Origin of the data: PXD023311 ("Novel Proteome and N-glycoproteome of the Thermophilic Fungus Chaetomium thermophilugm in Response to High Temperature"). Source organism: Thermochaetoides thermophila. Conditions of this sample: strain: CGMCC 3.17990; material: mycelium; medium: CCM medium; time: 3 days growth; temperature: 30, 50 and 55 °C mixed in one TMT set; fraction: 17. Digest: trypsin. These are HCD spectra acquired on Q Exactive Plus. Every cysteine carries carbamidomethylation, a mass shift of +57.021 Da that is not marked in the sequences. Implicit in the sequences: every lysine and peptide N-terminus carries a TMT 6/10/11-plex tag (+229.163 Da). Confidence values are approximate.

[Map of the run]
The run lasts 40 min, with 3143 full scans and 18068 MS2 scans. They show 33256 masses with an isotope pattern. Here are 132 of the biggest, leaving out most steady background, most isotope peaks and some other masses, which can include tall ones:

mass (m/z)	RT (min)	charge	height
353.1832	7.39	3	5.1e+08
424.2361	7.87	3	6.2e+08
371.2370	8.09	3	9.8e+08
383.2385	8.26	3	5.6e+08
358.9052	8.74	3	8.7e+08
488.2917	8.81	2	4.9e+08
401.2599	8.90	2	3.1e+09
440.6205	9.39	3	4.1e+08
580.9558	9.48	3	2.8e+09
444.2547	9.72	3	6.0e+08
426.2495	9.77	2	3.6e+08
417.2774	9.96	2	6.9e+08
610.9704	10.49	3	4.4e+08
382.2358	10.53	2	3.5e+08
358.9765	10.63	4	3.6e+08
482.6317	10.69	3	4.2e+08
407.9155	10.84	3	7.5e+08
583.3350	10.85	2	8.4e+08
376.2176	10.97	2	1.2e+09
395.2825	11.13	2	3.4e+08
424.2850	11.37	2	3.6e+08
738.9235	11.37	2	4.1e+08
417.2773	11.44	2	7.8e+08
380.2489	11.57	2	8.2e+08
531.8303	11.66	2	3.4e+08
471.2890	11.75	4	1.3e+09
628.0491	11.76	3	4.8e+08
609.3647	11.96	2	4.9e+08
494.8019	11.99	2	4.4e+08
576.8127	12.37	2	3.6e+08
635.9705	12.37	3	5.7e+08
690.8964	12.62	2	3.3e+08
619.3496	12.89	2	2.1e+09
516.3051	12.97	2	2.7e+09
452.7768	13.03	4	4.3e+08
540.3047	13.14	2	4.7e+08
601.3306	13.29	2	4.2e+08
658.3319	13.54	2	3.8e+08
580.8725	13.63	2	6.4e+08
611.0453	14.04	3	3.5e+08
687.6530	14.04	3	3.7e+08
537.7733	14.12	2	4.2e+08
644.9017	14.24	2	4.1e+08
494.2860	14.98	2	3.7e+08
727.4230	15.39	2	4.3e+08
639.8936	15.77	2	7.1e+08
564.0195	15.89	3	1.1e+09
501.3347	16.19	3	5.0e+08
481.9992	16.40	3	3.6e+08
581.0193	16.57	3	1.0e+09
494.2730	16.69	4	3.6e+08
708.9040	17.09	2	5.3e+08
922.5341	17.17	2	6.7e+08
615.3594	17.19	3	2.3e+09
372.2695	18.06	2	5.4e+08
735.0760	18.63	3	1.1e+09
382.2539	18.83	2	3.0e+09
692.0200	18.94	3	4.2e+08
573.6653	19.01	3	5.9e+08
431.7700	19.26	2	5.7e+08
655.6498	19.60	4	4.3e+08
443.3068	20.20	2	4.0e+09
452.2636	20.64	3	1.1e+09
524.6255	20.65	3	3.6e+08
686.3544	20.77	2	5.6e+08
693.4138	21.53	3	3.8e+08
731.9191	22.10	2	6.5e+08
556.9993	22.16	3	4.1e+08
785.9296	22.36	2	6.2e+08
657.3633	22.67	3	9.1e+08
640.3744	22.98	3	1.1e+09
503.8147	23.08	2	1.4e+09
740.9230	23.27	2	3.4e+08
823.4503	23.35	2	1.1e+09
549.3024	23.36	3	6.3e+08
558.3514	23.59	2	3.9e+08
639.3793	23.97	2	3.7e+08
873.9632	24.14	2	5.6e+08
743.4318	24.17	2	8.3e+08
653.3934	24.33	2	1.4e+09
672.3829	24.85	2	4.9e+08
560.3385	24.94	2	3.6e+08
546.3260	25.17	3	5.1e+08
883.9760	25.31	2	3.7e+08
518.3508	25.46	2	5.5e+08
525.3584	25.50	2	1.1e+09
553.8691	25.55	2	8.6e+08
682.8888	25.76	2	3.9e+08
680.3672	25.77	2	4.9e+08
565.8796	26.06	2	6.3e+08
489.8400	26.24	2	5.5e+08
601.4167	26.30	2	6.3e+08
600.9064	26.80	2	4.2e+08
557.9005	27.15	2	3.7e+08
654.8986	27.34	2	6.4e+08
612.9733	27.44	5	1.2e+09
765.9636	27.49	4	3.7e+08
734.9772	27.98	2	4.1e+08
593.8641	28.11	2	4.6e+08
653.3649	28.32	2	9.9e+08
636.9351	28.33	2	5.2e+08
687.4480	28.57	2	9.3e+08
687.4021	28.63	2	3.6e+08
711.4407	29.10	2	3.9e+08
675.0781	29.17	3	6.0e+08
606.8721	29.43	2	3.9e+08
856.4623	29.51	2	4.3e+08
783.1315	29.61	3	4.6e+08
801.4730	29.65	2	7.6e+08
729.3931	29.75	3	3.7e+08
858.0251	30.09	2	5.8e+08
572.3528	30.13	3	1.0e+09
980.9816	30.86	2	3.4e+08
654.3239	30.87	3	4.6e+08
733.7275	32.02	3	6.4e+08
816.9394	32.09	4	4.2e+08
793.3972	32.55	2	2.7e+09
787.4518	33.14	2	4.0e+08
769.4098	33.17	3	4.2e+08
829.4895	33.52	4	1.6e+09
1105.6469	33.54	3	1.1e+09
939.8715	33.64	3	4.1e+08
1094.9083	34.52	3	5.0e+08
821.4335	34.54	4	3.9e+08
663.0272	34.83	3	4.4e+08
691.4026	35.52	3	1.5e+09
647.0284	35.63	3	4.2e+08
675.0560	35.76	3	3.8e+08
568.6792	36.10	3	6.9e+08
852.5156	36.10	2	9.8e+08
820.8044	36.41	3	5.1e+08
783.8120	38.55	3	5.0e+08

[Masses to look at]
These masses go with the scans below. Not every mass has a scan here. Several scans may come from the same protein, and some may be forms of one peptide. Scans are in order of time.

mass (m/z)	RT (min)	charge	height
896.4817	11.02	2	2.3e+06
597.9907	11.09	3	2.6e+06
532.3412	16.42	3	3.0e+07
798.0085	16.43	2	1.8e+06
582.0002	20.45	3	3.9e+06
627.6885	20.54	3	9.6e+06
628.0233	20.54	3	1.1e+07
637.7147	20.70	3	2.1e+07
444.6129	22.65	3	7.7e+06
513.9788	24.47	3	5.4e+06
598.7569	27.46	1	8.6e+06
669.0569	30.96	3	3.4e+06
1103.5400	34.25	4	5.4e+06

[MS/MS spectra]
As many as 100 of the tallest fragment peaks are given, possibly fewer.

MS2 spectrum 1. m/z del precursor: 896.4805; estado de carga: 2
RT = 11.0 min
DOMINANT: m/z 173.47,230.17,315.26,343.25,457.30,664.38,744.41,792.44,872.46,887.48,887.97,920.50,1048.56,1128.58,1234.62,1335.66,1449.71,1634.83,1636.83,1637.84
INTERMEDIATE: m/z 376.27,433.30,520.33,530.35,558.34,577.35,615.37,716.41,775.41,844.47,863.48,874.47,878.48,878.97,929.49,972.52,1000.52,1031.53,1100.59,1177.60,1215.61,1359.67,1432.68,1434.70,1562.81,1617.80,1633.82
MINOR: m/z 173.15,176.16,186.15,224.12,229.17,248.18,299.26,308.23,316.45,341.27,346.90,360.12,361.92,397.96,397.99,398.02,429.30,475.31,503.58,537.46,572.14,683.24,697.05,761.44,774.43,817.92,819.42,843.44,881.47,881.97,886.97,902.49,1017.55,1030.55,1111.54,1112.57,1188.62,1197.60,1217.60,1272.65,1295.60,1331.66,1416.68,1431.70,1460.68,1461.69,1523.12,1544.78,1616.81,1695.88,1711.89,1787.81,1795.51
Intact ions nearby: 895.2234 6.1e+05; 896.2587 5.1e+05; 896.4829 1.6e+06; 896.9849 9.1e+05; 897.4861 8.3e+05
Best candidate: INTGEQGAQSGSGK
Probability: 0.99
Peak identities:
- y1+, 376.27
- y2+, 433.30
- y3+, 520.33
- y4+, 577.35
- y5+, 664.38
- y6+, 792.44
- y7+, 863.48
- y8+, 920.50
- y9+, 1048.56
- y10+, 1177.60
- y11+, 1234.62
- y12+, 1335.66
- y13+, 1449.71
- b1+, 343.25
- b2+, 457.30
- b3+, 558.34
- b4+, 615.37
- b5+, 744.41
- b6+, 872.46
- b7+, 929.49
- b8+, 1000.52
- b9+, 1128.58
- b10+, 1215.61
- b11+, 1272.65
- b12+, 1359.67
- b13+, 1416.68
- y6-H2O+, 774.43
- y6-NH3+, 775.41
- y8-H2O+, 902.49
- y9-H2O+, 1030.55
- y9-NH3+, 1031.53
- y11-NH3+, 1217.60
- y13-H2O+, 1431.70
- y13-NH3+, 1432.68
- b10-H2O+, 1197.60
- a1+, 315.26
- a2+, 429.30
- a3+, 530.35
- a5+, 716.41
- a6+, 844.47
- a8+, 972.52
- a9+, 1100.59
- a12+, 1331.66
- precursor-H2O++, 887.48
- precursor-NH3++, 887.97
- cleaved tag, 230.17

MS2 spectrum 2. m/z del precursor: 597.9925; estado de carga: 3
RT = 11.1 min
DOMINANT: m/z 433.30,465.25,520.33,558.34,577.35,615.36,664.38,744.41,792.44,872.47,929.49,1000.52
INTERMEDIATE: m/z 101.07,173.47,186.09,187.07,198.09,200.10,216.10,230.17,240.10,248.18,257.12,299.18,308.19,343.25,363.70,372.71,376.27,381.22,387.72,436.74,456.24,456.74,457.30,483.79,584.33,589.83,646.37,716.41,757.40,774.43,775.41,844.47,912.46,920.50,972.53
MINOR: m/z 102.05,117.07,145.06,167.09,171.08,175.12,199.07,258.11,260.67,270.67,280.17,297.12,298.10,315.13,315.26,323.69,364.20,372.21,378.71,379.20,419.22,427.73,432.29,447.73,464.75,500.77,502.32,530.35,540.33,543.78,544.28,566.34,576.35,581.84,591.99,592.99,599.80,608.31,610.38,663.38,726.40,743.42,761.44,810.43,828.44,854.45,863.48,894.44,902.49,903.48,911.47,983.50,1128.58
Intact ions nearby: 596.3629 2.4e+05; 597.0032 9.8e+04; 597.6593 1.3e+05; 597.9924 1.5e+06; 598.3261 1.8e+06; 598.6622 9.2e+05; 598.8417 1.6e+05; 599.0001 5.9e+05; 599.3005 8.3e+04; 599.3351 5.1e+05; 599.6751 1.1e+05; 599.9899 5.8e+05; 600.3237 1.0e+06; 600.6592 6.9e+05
The same neutral mass as scan 1, at another charge and at about the same time. Shared peaks include scan 1's y1+, y2+, y3+, y4+, y5+, y6+, y7+ and y8+.
Best candidate: INTGEQGAQSGSGK
Probability: 0.99
Peak identities:
- y1+, 376.27
- y2+, 433.30
- y3+, 520.33
- y3++, 260.67
- y4+, 577.35
- y5+, 664.38
- y6+, 792.44
- y7+, 863.48
- y8+, 920.50
- b1+, 343.25
- b2+, 457.30
- b3+, 558.34
- b4+, 615.36
- b5+, 744.41
- b6+, 872.47
- b7+, 929.49
- b8+, 1000.52
- b9+, 1128.58
- y3-H2O+, 502.32
- y4-H2O++, 280.17
- y5-H2O+, 646.37
- y5-H2O++, 323.69
- y6-H2O+, 774.43
- y6-NH3+, 775.41
- y6-H2O++, 387.72
- y8-H2O+, 902.49
- y8-NH3+, 903.48
- b3-H2O+, 540.33
- b5-H2O+, 726.40
- b6-H2O+, 854.45
- b7-H2O+, 911.47
- b7-NH3+, 912.46
- b8-NH3+, 983.50
- a1+, 315.26
- a3+, 530.35
- a5+, 716.41
- a6+, 844.47
- a8+, 972.53
- precursor-H2O+++, 591.99
- int(SG-CO), 117.07
- int(SG), 145.06
- int(QG), 186.09
- int(GE), 187.07
- int(NT-H2O), 198.09
- int(AQ), 200.10
- int(NT), 216.10
- int(EQ-H2O), 240.10
- int(QGA), 257.12
- int(EQ), 258.11
- int(GEQ-H2O), 297.12
- int(GEQ), 315.13
- imm. Q, 101.07
- imm. E, 102.05
- cleaved tag, 230.17

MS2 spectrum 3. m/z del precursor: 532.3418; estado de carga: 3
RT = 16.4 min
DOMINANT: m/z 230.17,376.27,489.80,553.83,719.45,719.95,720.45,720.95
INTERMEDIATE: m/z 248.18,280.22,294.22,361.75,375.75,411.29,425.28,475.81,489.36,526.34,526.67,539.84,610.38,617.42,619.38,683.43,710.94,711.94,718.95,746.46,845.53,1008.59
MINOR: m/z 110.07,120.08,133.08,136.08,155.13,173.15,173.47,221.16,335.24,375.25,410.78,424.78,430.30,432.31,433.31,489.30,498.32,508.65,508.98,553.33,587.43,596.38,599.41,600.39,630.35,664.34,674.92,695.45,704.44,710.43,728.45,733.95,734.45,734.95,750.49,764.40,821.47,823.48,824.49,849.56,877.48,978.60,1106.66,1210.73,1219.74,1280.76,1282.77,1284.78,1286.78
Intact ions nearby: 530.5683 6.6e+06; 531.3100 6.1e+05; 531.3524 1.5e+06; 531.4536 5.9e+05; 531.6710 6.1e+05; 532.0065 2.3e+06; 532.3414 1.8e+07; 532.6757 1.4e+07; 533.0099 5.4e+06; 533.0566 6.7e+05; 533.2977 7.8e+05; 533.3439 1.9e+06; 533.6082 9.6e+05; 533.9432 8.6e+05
Best candidate: KYVEQLK
Probability: 0.99
Peak identities:
- y1+, 376.27
- y2+, 489.36
- y3+, 617.42
- y4+, 746.46
- y5+, 845.53
- y6+, 1008.59
- b1+, 587.43
- b1++, 294.22
- b2+, 750.49
- b2++, 375.75
- b3+, 849.56
- b3++, 425.28
- b4+, 978.60
- b4++, 489.80
- b5+, 1106.66
- b5++, 553.83
- b6+, 1219.74
- b6++, 610.38
- y3-H2O+, 599.41
- y3-NH3+, 600.39
- y4-H2O+, 728.45
- precursor-H2O+++, 526.34
- precursor-NH3+++, 526.67
- imm. Y, 136.08
- cleaved tag, 230.17

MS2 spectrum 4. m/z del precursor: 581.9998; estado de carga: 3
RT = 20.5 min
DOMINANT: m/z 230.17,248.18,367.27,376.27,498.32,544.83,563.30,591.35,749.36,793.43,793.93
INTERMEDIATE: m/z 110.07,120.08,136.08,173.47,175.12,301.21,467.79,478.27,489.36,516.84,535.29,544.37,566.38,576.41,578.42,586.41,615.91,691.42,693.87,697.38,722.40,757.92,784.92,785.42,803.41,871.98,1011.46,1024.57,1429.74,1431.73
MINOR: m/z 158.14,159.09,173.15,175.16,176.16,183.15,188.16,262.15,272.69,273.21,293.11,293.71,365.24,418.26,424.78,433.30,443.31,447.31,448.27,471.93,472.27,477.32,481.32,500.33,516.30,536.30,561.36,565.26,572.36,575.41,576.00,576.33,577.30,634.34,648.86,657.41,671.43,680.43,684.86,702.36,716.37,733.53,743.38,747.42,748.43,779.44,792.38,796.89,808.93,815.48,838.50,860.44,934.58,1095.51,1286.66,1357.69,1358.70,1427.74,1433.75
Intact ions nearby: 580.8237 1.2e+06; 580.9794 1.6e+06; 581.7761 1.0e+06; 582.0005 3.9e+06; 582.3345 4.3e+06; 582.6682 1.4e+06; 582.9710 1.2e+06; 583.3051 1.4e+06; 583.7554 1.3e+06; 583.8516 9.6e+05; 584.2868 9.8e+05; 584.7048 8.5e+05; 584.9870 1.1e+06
Best candidate: AFDADFDKK
Probability: 0.99
Peak identities:
- y1+, 376.27
- y2+, 733.53
- y2++, 367.27
- y3++, 424.78
- y4++, 498.32
- y6++, 591.35
- y7++, 648.86
- y8++, 722.40
- b1+, 301.21
- b2+, 448.27
- b3+, 563.30
- b4+, 634.34
- b5+, 749.36
- b7+, 1011.46
- b8++, 684.86
- a1+, 273.21
- precursor-H2O+++, 576.00
- precursor-NH3+++, 576.33
- imm. F, 120.08
- cleaved tag, 230.17

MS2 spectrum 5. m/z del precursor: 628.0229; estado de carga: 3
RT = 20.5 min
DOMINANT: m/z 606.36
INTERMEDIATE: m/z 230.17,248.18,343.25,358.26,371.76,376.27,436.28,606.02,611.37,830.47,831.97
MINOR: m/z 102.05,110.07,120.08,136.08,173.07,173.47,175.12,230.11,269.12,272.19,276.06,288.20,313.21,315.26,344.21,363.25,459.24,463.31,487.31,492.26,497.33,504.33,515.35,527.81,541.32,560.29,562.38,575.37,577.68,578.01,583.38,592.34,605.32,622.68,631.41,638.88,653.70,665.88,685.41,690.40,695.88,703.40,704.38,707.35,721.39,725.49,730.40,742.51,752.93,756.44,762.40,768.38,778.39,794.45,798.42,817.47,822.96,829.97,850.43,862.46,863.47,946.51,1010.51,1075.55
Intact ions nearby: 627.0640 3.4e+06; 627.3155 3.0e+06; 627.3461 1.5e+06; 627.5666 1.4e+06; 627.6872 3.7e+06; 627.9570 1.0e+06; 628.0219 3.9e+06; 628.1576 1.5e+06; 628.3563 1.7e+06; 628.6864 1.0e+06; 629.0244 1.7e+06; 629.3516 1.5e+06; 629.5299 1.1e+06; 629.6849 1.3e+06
Best candidate: M[Oxidation]VEYLEEPLRK isolated at M+1
Probability: 0.99
Peak identities:
- y1+, 376.27
- y4+, 742.51
- y4++, 371.76
- y5++, 436.28
- y8++, 638.88
- y9++, 703.40
- y10++, 752.93
- b3+, 605.32
- b4+, 768.38
- b6+, 1010.51
- y1-H2O+, 358.26
- y2-NH3+, 515.35
- y4-NH3+, 725.49
- y4-NH3++, 363.25
- b3-CH4SO+, 541.32
- b4-CH4SO+, 704.38
- b5-CH4SO+, 817.47
- b6-CH4SO+, 946.51
- b7-CH4SO+, 1075.55
- precursor-CH4SO+++, 606.36
- imm. E, 102.05
- imm. Y, 136.08
- cleaved tag, 230.17

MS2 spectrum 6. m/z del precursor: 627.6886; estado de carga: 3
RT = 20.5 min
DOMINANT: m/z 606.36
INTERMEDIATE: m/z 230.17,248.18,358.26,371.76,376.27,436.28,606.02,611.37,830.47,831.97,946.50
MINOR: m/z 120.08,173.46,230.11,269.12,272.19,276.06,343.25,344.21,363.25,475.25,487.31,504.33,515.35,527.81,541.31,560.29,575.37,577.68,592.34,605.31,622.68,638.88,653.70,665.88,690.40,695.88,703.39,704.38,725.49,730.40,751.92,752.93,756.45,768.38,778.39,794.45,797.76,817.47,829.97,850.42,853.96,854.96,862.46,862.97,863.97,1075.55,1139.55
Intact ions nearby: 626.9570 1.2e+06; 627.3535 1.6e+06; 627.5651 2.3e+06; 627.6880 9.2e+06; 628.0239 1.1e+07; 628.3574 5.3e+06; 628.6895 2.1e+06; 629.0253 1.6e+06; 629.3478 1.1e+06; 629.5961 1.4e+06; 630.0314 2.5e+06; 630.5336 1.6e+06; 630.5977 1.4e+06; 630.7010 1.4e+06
Best candidate: M[Oxidation]VEYLEEPLRK
Probability: 0.99
Peak identities:
- y1+, 376.27
- y4++, 371.76
- y5++, 436.28
- y8++, 638.88
- y9++, 703.39
- y10++, 752.93
- b3+, 605.31
- b4+, 768.38
- b7+, 1139.55
- y1-H2O+, 358.26
- y2-NH3+, 515.35
- y4-NH3+, 725.49
- y4-NH3++, 363.25
- b3-CH4SO+, 541.31
- b4-CH4SO+, 704.38
- b5-CH4SO+, 817.47
- b6-CH4SO+, 946.50
- b7-CH4SO+, 1075.55
- precursor-CH4SO+++, 606.36
- cleaved tag, 230.17

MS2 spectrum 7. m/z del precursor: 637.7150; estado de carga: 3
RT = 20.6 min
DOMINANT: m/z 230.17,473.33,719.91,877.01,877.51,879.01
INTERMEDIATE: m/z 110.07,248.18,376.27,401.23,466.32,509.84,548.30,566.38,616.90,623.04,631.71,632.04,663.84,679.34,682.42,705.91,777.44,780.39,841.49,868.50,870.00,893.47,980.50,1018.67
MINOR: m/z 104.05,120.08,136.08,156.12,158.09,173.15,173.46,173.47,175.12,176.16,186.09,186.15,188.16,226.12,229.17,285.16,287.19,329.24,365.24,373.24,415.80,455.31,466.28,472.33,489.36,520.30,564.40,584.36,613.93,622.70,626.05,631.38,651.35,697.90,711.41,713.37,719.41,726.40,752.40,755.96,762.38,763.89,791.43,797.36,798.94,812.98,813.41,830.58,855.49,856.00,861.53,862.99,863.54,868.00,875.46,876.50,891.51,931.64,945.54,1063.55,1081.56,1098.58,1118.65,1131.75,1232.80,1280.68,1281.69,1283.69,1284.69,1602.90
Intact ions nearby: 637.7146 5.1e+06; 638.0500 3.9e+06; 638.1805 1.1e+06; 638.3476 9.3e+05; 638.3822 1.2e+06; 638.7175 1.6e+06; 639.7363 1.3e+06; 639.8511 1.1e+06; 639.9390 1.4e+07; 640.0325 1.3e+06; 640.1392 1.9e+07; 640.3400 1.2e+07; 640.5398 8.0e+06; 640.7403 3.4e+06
Best candidate: GNFMTLSTKPK
Probability: 0.99
Peak identities:
- y1+, 376.27
- y2+, 473.33
- y3+, 830.58
- y3++, 415.80
- y4+, 931.64
- y4++, 466.32
- y5+, 1018.67
- y5++, 509.84
- y6+, 1131.75
- y6++, 566.38
- y7+, 1232.80
- y7++, 616.90
- y8++, 682.42
- y9++, 755.96
- y10++, 812.98
- b1+, 287.19
- b2+, 401.23
- b3+, 548.30
- b4+, 679.34
- b5+, 780.39
- b6+, 893.47
- b7+, 980.50
- b8+, 1081.56
- b9++, 719.91
- y2-H2O+, 455.31
- b5-H2O+, 762.38
- b6-H2O+, 875.46
- b8-H2O+, 1063.55
- a2+, 373.24
- a3+, 520.30
- a4+, 651.35
- a5+, 752.40
- precursor-H2O+++, 631.71
- precursor-NH3+++, 632.04
- imm. M, 104.05
- imm. F, 120.08
- cleaved tag, 230.17

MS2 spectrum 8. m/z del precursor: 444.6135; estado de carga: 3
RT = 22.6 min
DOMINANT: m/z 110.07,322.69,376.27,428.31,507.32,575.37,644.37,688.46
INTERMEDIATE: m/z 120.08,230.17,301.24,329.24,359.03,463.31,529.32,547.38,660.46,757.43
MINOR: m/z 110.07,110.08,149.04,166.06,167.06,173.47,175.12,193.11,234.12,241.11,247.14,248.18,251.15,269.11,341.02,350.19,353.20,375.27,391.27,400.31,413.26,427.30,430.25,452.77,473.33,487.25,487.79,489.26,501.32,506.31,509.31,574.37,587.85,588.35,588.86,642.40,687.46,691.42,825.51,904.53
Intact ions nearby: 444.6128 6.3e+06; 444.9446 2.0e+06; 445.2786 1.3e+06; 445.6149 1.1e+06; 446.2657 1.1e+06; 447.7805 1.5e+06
Best candidate: VVFIHMK
Probability: 0.99
Peak identities:
- y1+, 376.27
- y2+, 507.32
- y3+, 644.37
- y3++, 322.69
- y5+, 904.53
- y5++, 452.77
- b1+, 329.24
- b2+, 428.31
- b3+, 575.37
- b4+, 688.46
- b5+, 825.51
- b5++, 413.26
- a1+, 301.24
- a2+, 400.31
- a3+, 547.38
- a4+, 660.46
- int(HM-CO), 241.11
- int(VF), 247.14
- int(IH), 251.15
- int(HM), 269.11
- imm. H, 110.07
- imm. F, 120.08
- cleaved tag, 230.17

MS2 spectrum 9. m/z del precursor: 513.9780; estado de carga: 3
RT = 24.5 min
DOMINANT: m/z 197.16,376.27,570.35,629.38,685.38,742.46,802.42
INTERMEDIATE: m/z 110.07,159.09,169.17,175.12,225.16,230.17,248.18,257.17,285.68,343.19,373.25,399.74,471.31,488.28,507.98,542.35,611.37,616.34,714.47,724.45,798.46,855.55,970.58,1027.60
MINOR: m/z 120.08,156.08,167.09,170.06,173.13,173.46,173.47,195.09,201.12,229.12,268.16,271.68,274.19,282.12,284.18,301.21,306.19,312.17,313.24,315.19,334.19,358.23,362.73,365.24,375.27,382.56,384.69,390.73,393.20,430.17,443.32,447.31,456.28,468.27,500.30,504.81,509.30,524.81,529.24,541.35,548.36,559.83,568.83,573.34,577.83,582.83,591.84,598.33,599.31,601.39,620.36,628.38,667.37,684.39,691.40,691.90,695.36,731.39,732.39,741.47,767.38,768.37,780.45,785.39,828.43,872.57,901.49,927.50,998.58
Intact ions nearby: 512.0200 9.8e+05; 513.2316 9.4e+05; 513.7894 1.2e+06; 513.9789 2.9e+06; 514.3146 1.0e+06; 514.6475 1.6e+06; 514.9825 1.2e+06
Best candidate: AGIASLLDGHK
Probability: 0.99
Peak identities:
- y1+, 376.27
- y2++, 257.17
- y3+, 570.35
- y3++, 285.68
- y4+, 685.38
- y4++, 343.19
- y5+, 798.46
- y5++, 399.74
- y6++, 456.28
- y7+, 998.58
- y10++, 620.36
- b1+, 301.21
- b2+, 358.23
- b3+, 471.31
- b4+, 542.35
- b5+, 629.38
- b6+, 742.46
- b7+, 855.55
- b8+, 970.58
- b9+, 1027.60
- b10++, 582.83
- y4-H2O+, 667.37
- y4-H2O++, 334.19
- y5-H2O+, 780.45
- y5-H2O++, 390.73
- b5-H2O+, 611.37
- b6-H2O+, 724.45
- a3+, 443.32
- a5+, 601.39
- a6+, 714.47
- precursor-H2O+++, 507.98
- int(GH-CO), 167.09
- int(SL-CO), 173.13
- int(GH), 195.09
- int(SL), 201.12
- int(LD), 229.12
- imm. H, 110.07
- cleaved tag, 230.17

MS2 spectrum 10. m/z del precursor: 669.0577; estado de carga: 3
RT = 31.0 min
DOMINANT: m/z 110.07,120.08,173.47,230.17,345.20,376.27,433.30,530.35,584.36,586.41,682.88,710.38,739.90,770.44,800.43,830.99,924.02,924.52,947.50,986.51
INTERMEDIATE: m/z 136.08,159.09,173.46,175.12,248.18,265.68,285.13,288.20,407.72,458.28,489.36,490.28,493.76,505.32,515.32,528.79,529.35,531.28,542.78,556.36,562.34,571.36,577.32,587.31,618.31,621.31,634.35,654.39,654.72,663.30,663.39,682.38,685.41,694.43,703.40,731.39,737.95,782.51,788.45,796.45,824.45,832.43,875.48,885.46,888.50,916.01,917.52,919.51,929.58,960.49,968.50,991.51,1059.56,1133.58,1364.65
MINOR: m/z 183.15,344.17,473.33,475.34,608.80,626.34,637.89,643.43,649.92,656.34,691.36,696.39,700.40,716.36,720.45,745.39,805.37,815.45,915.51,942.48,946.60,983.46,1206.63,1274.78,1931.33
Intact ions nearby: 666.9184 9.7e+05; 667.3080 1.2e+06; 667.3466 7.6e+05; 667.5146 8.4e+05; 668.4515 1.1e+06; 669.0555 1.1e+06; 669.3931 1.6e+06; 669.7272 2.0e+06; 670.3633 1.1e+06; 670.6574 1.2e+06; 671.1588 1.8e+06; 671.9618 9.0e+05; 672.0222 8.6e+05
Best candidate: DWSLTQVFGRPLK
Probability: 0.99
Peak identities:
- y1+, 376.27
- y2+, 489.36
- y3+, 586.41
- y6+, 946.60
- y9+, 1274.78
- y9++, 637.89
- y10++, 694.43
- y11++, 737.95
- y12++, 830.99
- b1+, 345.20
- b2+, 531.28
- b3+, 618.31
- b4+, 731.39
- b6+, 960.49
- b7+, 1059.56
- b8+, 1206.63
- b10++, 710.38
- b12++, 815.45
- y5-NH3+, 782.51
- y6-NH3+, 929.58
- b6-H2O+, 942.48
- imm. F, 120.08
- imm. W, 159.09
- cleaved tag, 230.17

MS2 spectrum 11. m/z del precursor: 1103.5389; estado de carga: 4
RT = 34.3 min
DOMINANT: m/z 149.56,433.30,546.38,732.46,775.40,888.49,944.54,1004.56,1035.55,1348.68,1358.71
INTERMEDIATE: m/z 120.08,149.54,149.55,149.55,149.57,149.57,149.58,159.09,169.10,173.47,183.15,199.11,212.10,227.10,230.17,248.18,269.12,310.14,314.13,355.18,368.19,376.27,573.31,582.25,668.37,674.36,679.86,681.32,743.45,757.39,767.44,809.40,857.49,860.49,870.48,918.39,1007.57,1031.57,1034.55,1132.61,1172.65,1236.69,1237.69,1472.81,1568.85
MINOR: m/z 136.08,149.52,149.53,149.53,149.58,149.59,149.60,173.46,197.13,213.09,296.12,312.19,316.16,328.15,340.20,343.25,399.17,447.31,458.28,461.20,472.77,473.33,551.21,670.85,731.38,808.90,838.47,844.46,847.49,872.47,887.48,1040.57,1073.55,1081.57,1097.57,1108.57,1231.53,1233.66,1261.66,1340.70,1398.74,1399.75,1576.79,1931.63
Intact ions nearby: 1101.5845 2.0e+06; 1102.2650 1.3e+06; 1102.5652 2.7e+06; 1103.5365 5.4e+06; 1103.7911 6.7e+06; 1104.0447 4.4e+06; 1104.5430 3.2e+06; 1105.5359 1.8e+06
Best candidate: IDDTTIFPTDPN[Deamidated]GVSYADNPAFCTPLPETSPDWLGK
Probability: 0.35
Close rivals: IDDTTIFPTDPNGVSYADNPAFCTPLPETSPDWLGK isolated at M+1 [0.30]; IDDTTIFPTDPNGVSYADN[Deamidated]PAFCTPLPETSPDWLGK [0.25]
Peak identities, assuming the first:
- y1+, 376.27
- y2+, 433.30
- y3+, 546.38
- y4+, 732.46
- y5+, 847.49
- y6+, 944.54
- y6++, 472.77
- y7+, 1031.57
- y9+, 1261.66
- y10+, 1358.71
- y10++, 679.86
- y12+, 1568.85
- b1+, 343.25
- b2+, 458.28
- b3+, 573.31
- b4+, 674.36
- b5+, 775.40
- b6+, 888.49
- b7+, 1035.55
- b8+, 1132.61
- b9+, 1233.66
- b10+, 1348.68
- y10-H2O+, 1340.70
- y10-H2O++, 670.85
- b5-H2O+, 757.39
- b6-H2O+, 870.48
- a6+, 860.49
- int(PA), 169.10
- int(PT), 199.11
- int(NP), 212.10
- int(DP), 213.09
- int(PE), 227.10
- int(PTD-H2O), 296.12
- int(PET-H2O), 310.14
- int(TPL), 312.19
- int(PTD), 314.13
- int(PAF), 316.16
- int(PET), 328.15
- int(PDW), 399.17
- int(FPTD), 461.20
- imm. F, 120.08
- imm. Y, 136.08
- imm. W, 159.09
- cleaved tag, 230.17

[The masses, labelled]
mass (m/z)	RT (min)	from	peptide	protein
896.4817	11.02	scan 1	INTGEQGAQSGSGK	AP complex subunit beta (G0S302)
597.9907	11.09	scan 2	INTGEQGAQSGSGK	AP complex subunit beta (G0S302)
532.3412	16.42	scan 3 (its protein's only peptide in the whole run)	KYVEQLK	Large ribosomal subunit protein mL38 (G0S7V2) (rests on one peptide)
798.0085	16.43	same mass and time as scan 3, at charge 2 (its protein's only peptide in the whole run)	KYVEQLK	Large ribosomal subunit protein mL38 (G0S7V2) (rests on one peptide)
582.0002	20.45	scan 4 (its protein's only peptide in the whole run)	AFDADFDKK	Putative translation release factor (G0S272) (rests on one peptide)
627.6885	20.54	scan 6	M[Oxidation]VEYLEEPLRK	AP complex subunit beta (G0S302)
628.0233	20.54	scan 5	M[Oxidation]VEYLEEPLRK isolated at M+1	AP complex subunit beta (G0S302)
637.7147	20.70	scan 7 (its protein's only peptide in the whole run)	GNFMTLSTKPK	Uncharacterized protein (G0SCJ9) (rests on one peptide)
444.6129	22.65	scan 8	VVFIHMK	AP complex subunit beta (G0S302)
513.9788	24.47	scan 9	AGIASLLDGHK	Uncharacterized protein (G0SEN5)
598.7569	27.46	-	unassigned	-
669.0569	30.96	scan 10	DWSLTQVFGRPLK	Uncharacterized protein (G0SEN5)
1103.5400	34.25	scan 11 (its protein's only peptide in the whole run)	IDDTTIFPTDPN[Deamidated]GVSYADNPAFCTPLPETSPDWLGK (uncertain)	Uncharacterized protein (G0SCJ9) (rests on one peptide)

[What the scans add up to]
- Scans 1, 2, 5, 6 and 8: 3 peptides of AP complex subunit beta (CTHT_0019150, G0S302, Chaetomium thermophilum). These scans cover residues 123-133, 267-273 and 736-749 of its 758 residues.
- Scans 7 and 11: 2 peptides of Uncharacterized protein (CTHT_0057500, G0SCJ9, Chaetomium thermophilum). These scans cover residues 112-122 and 204-239 of its 349 residues.
- Scans 9 and 10: 2 peptides of Uncharacterized protein (CTHT_0064380, G0SEN5, Chaetomium thermophilum). These scans cover residues 218-228 and 309-321 of its 632 residues.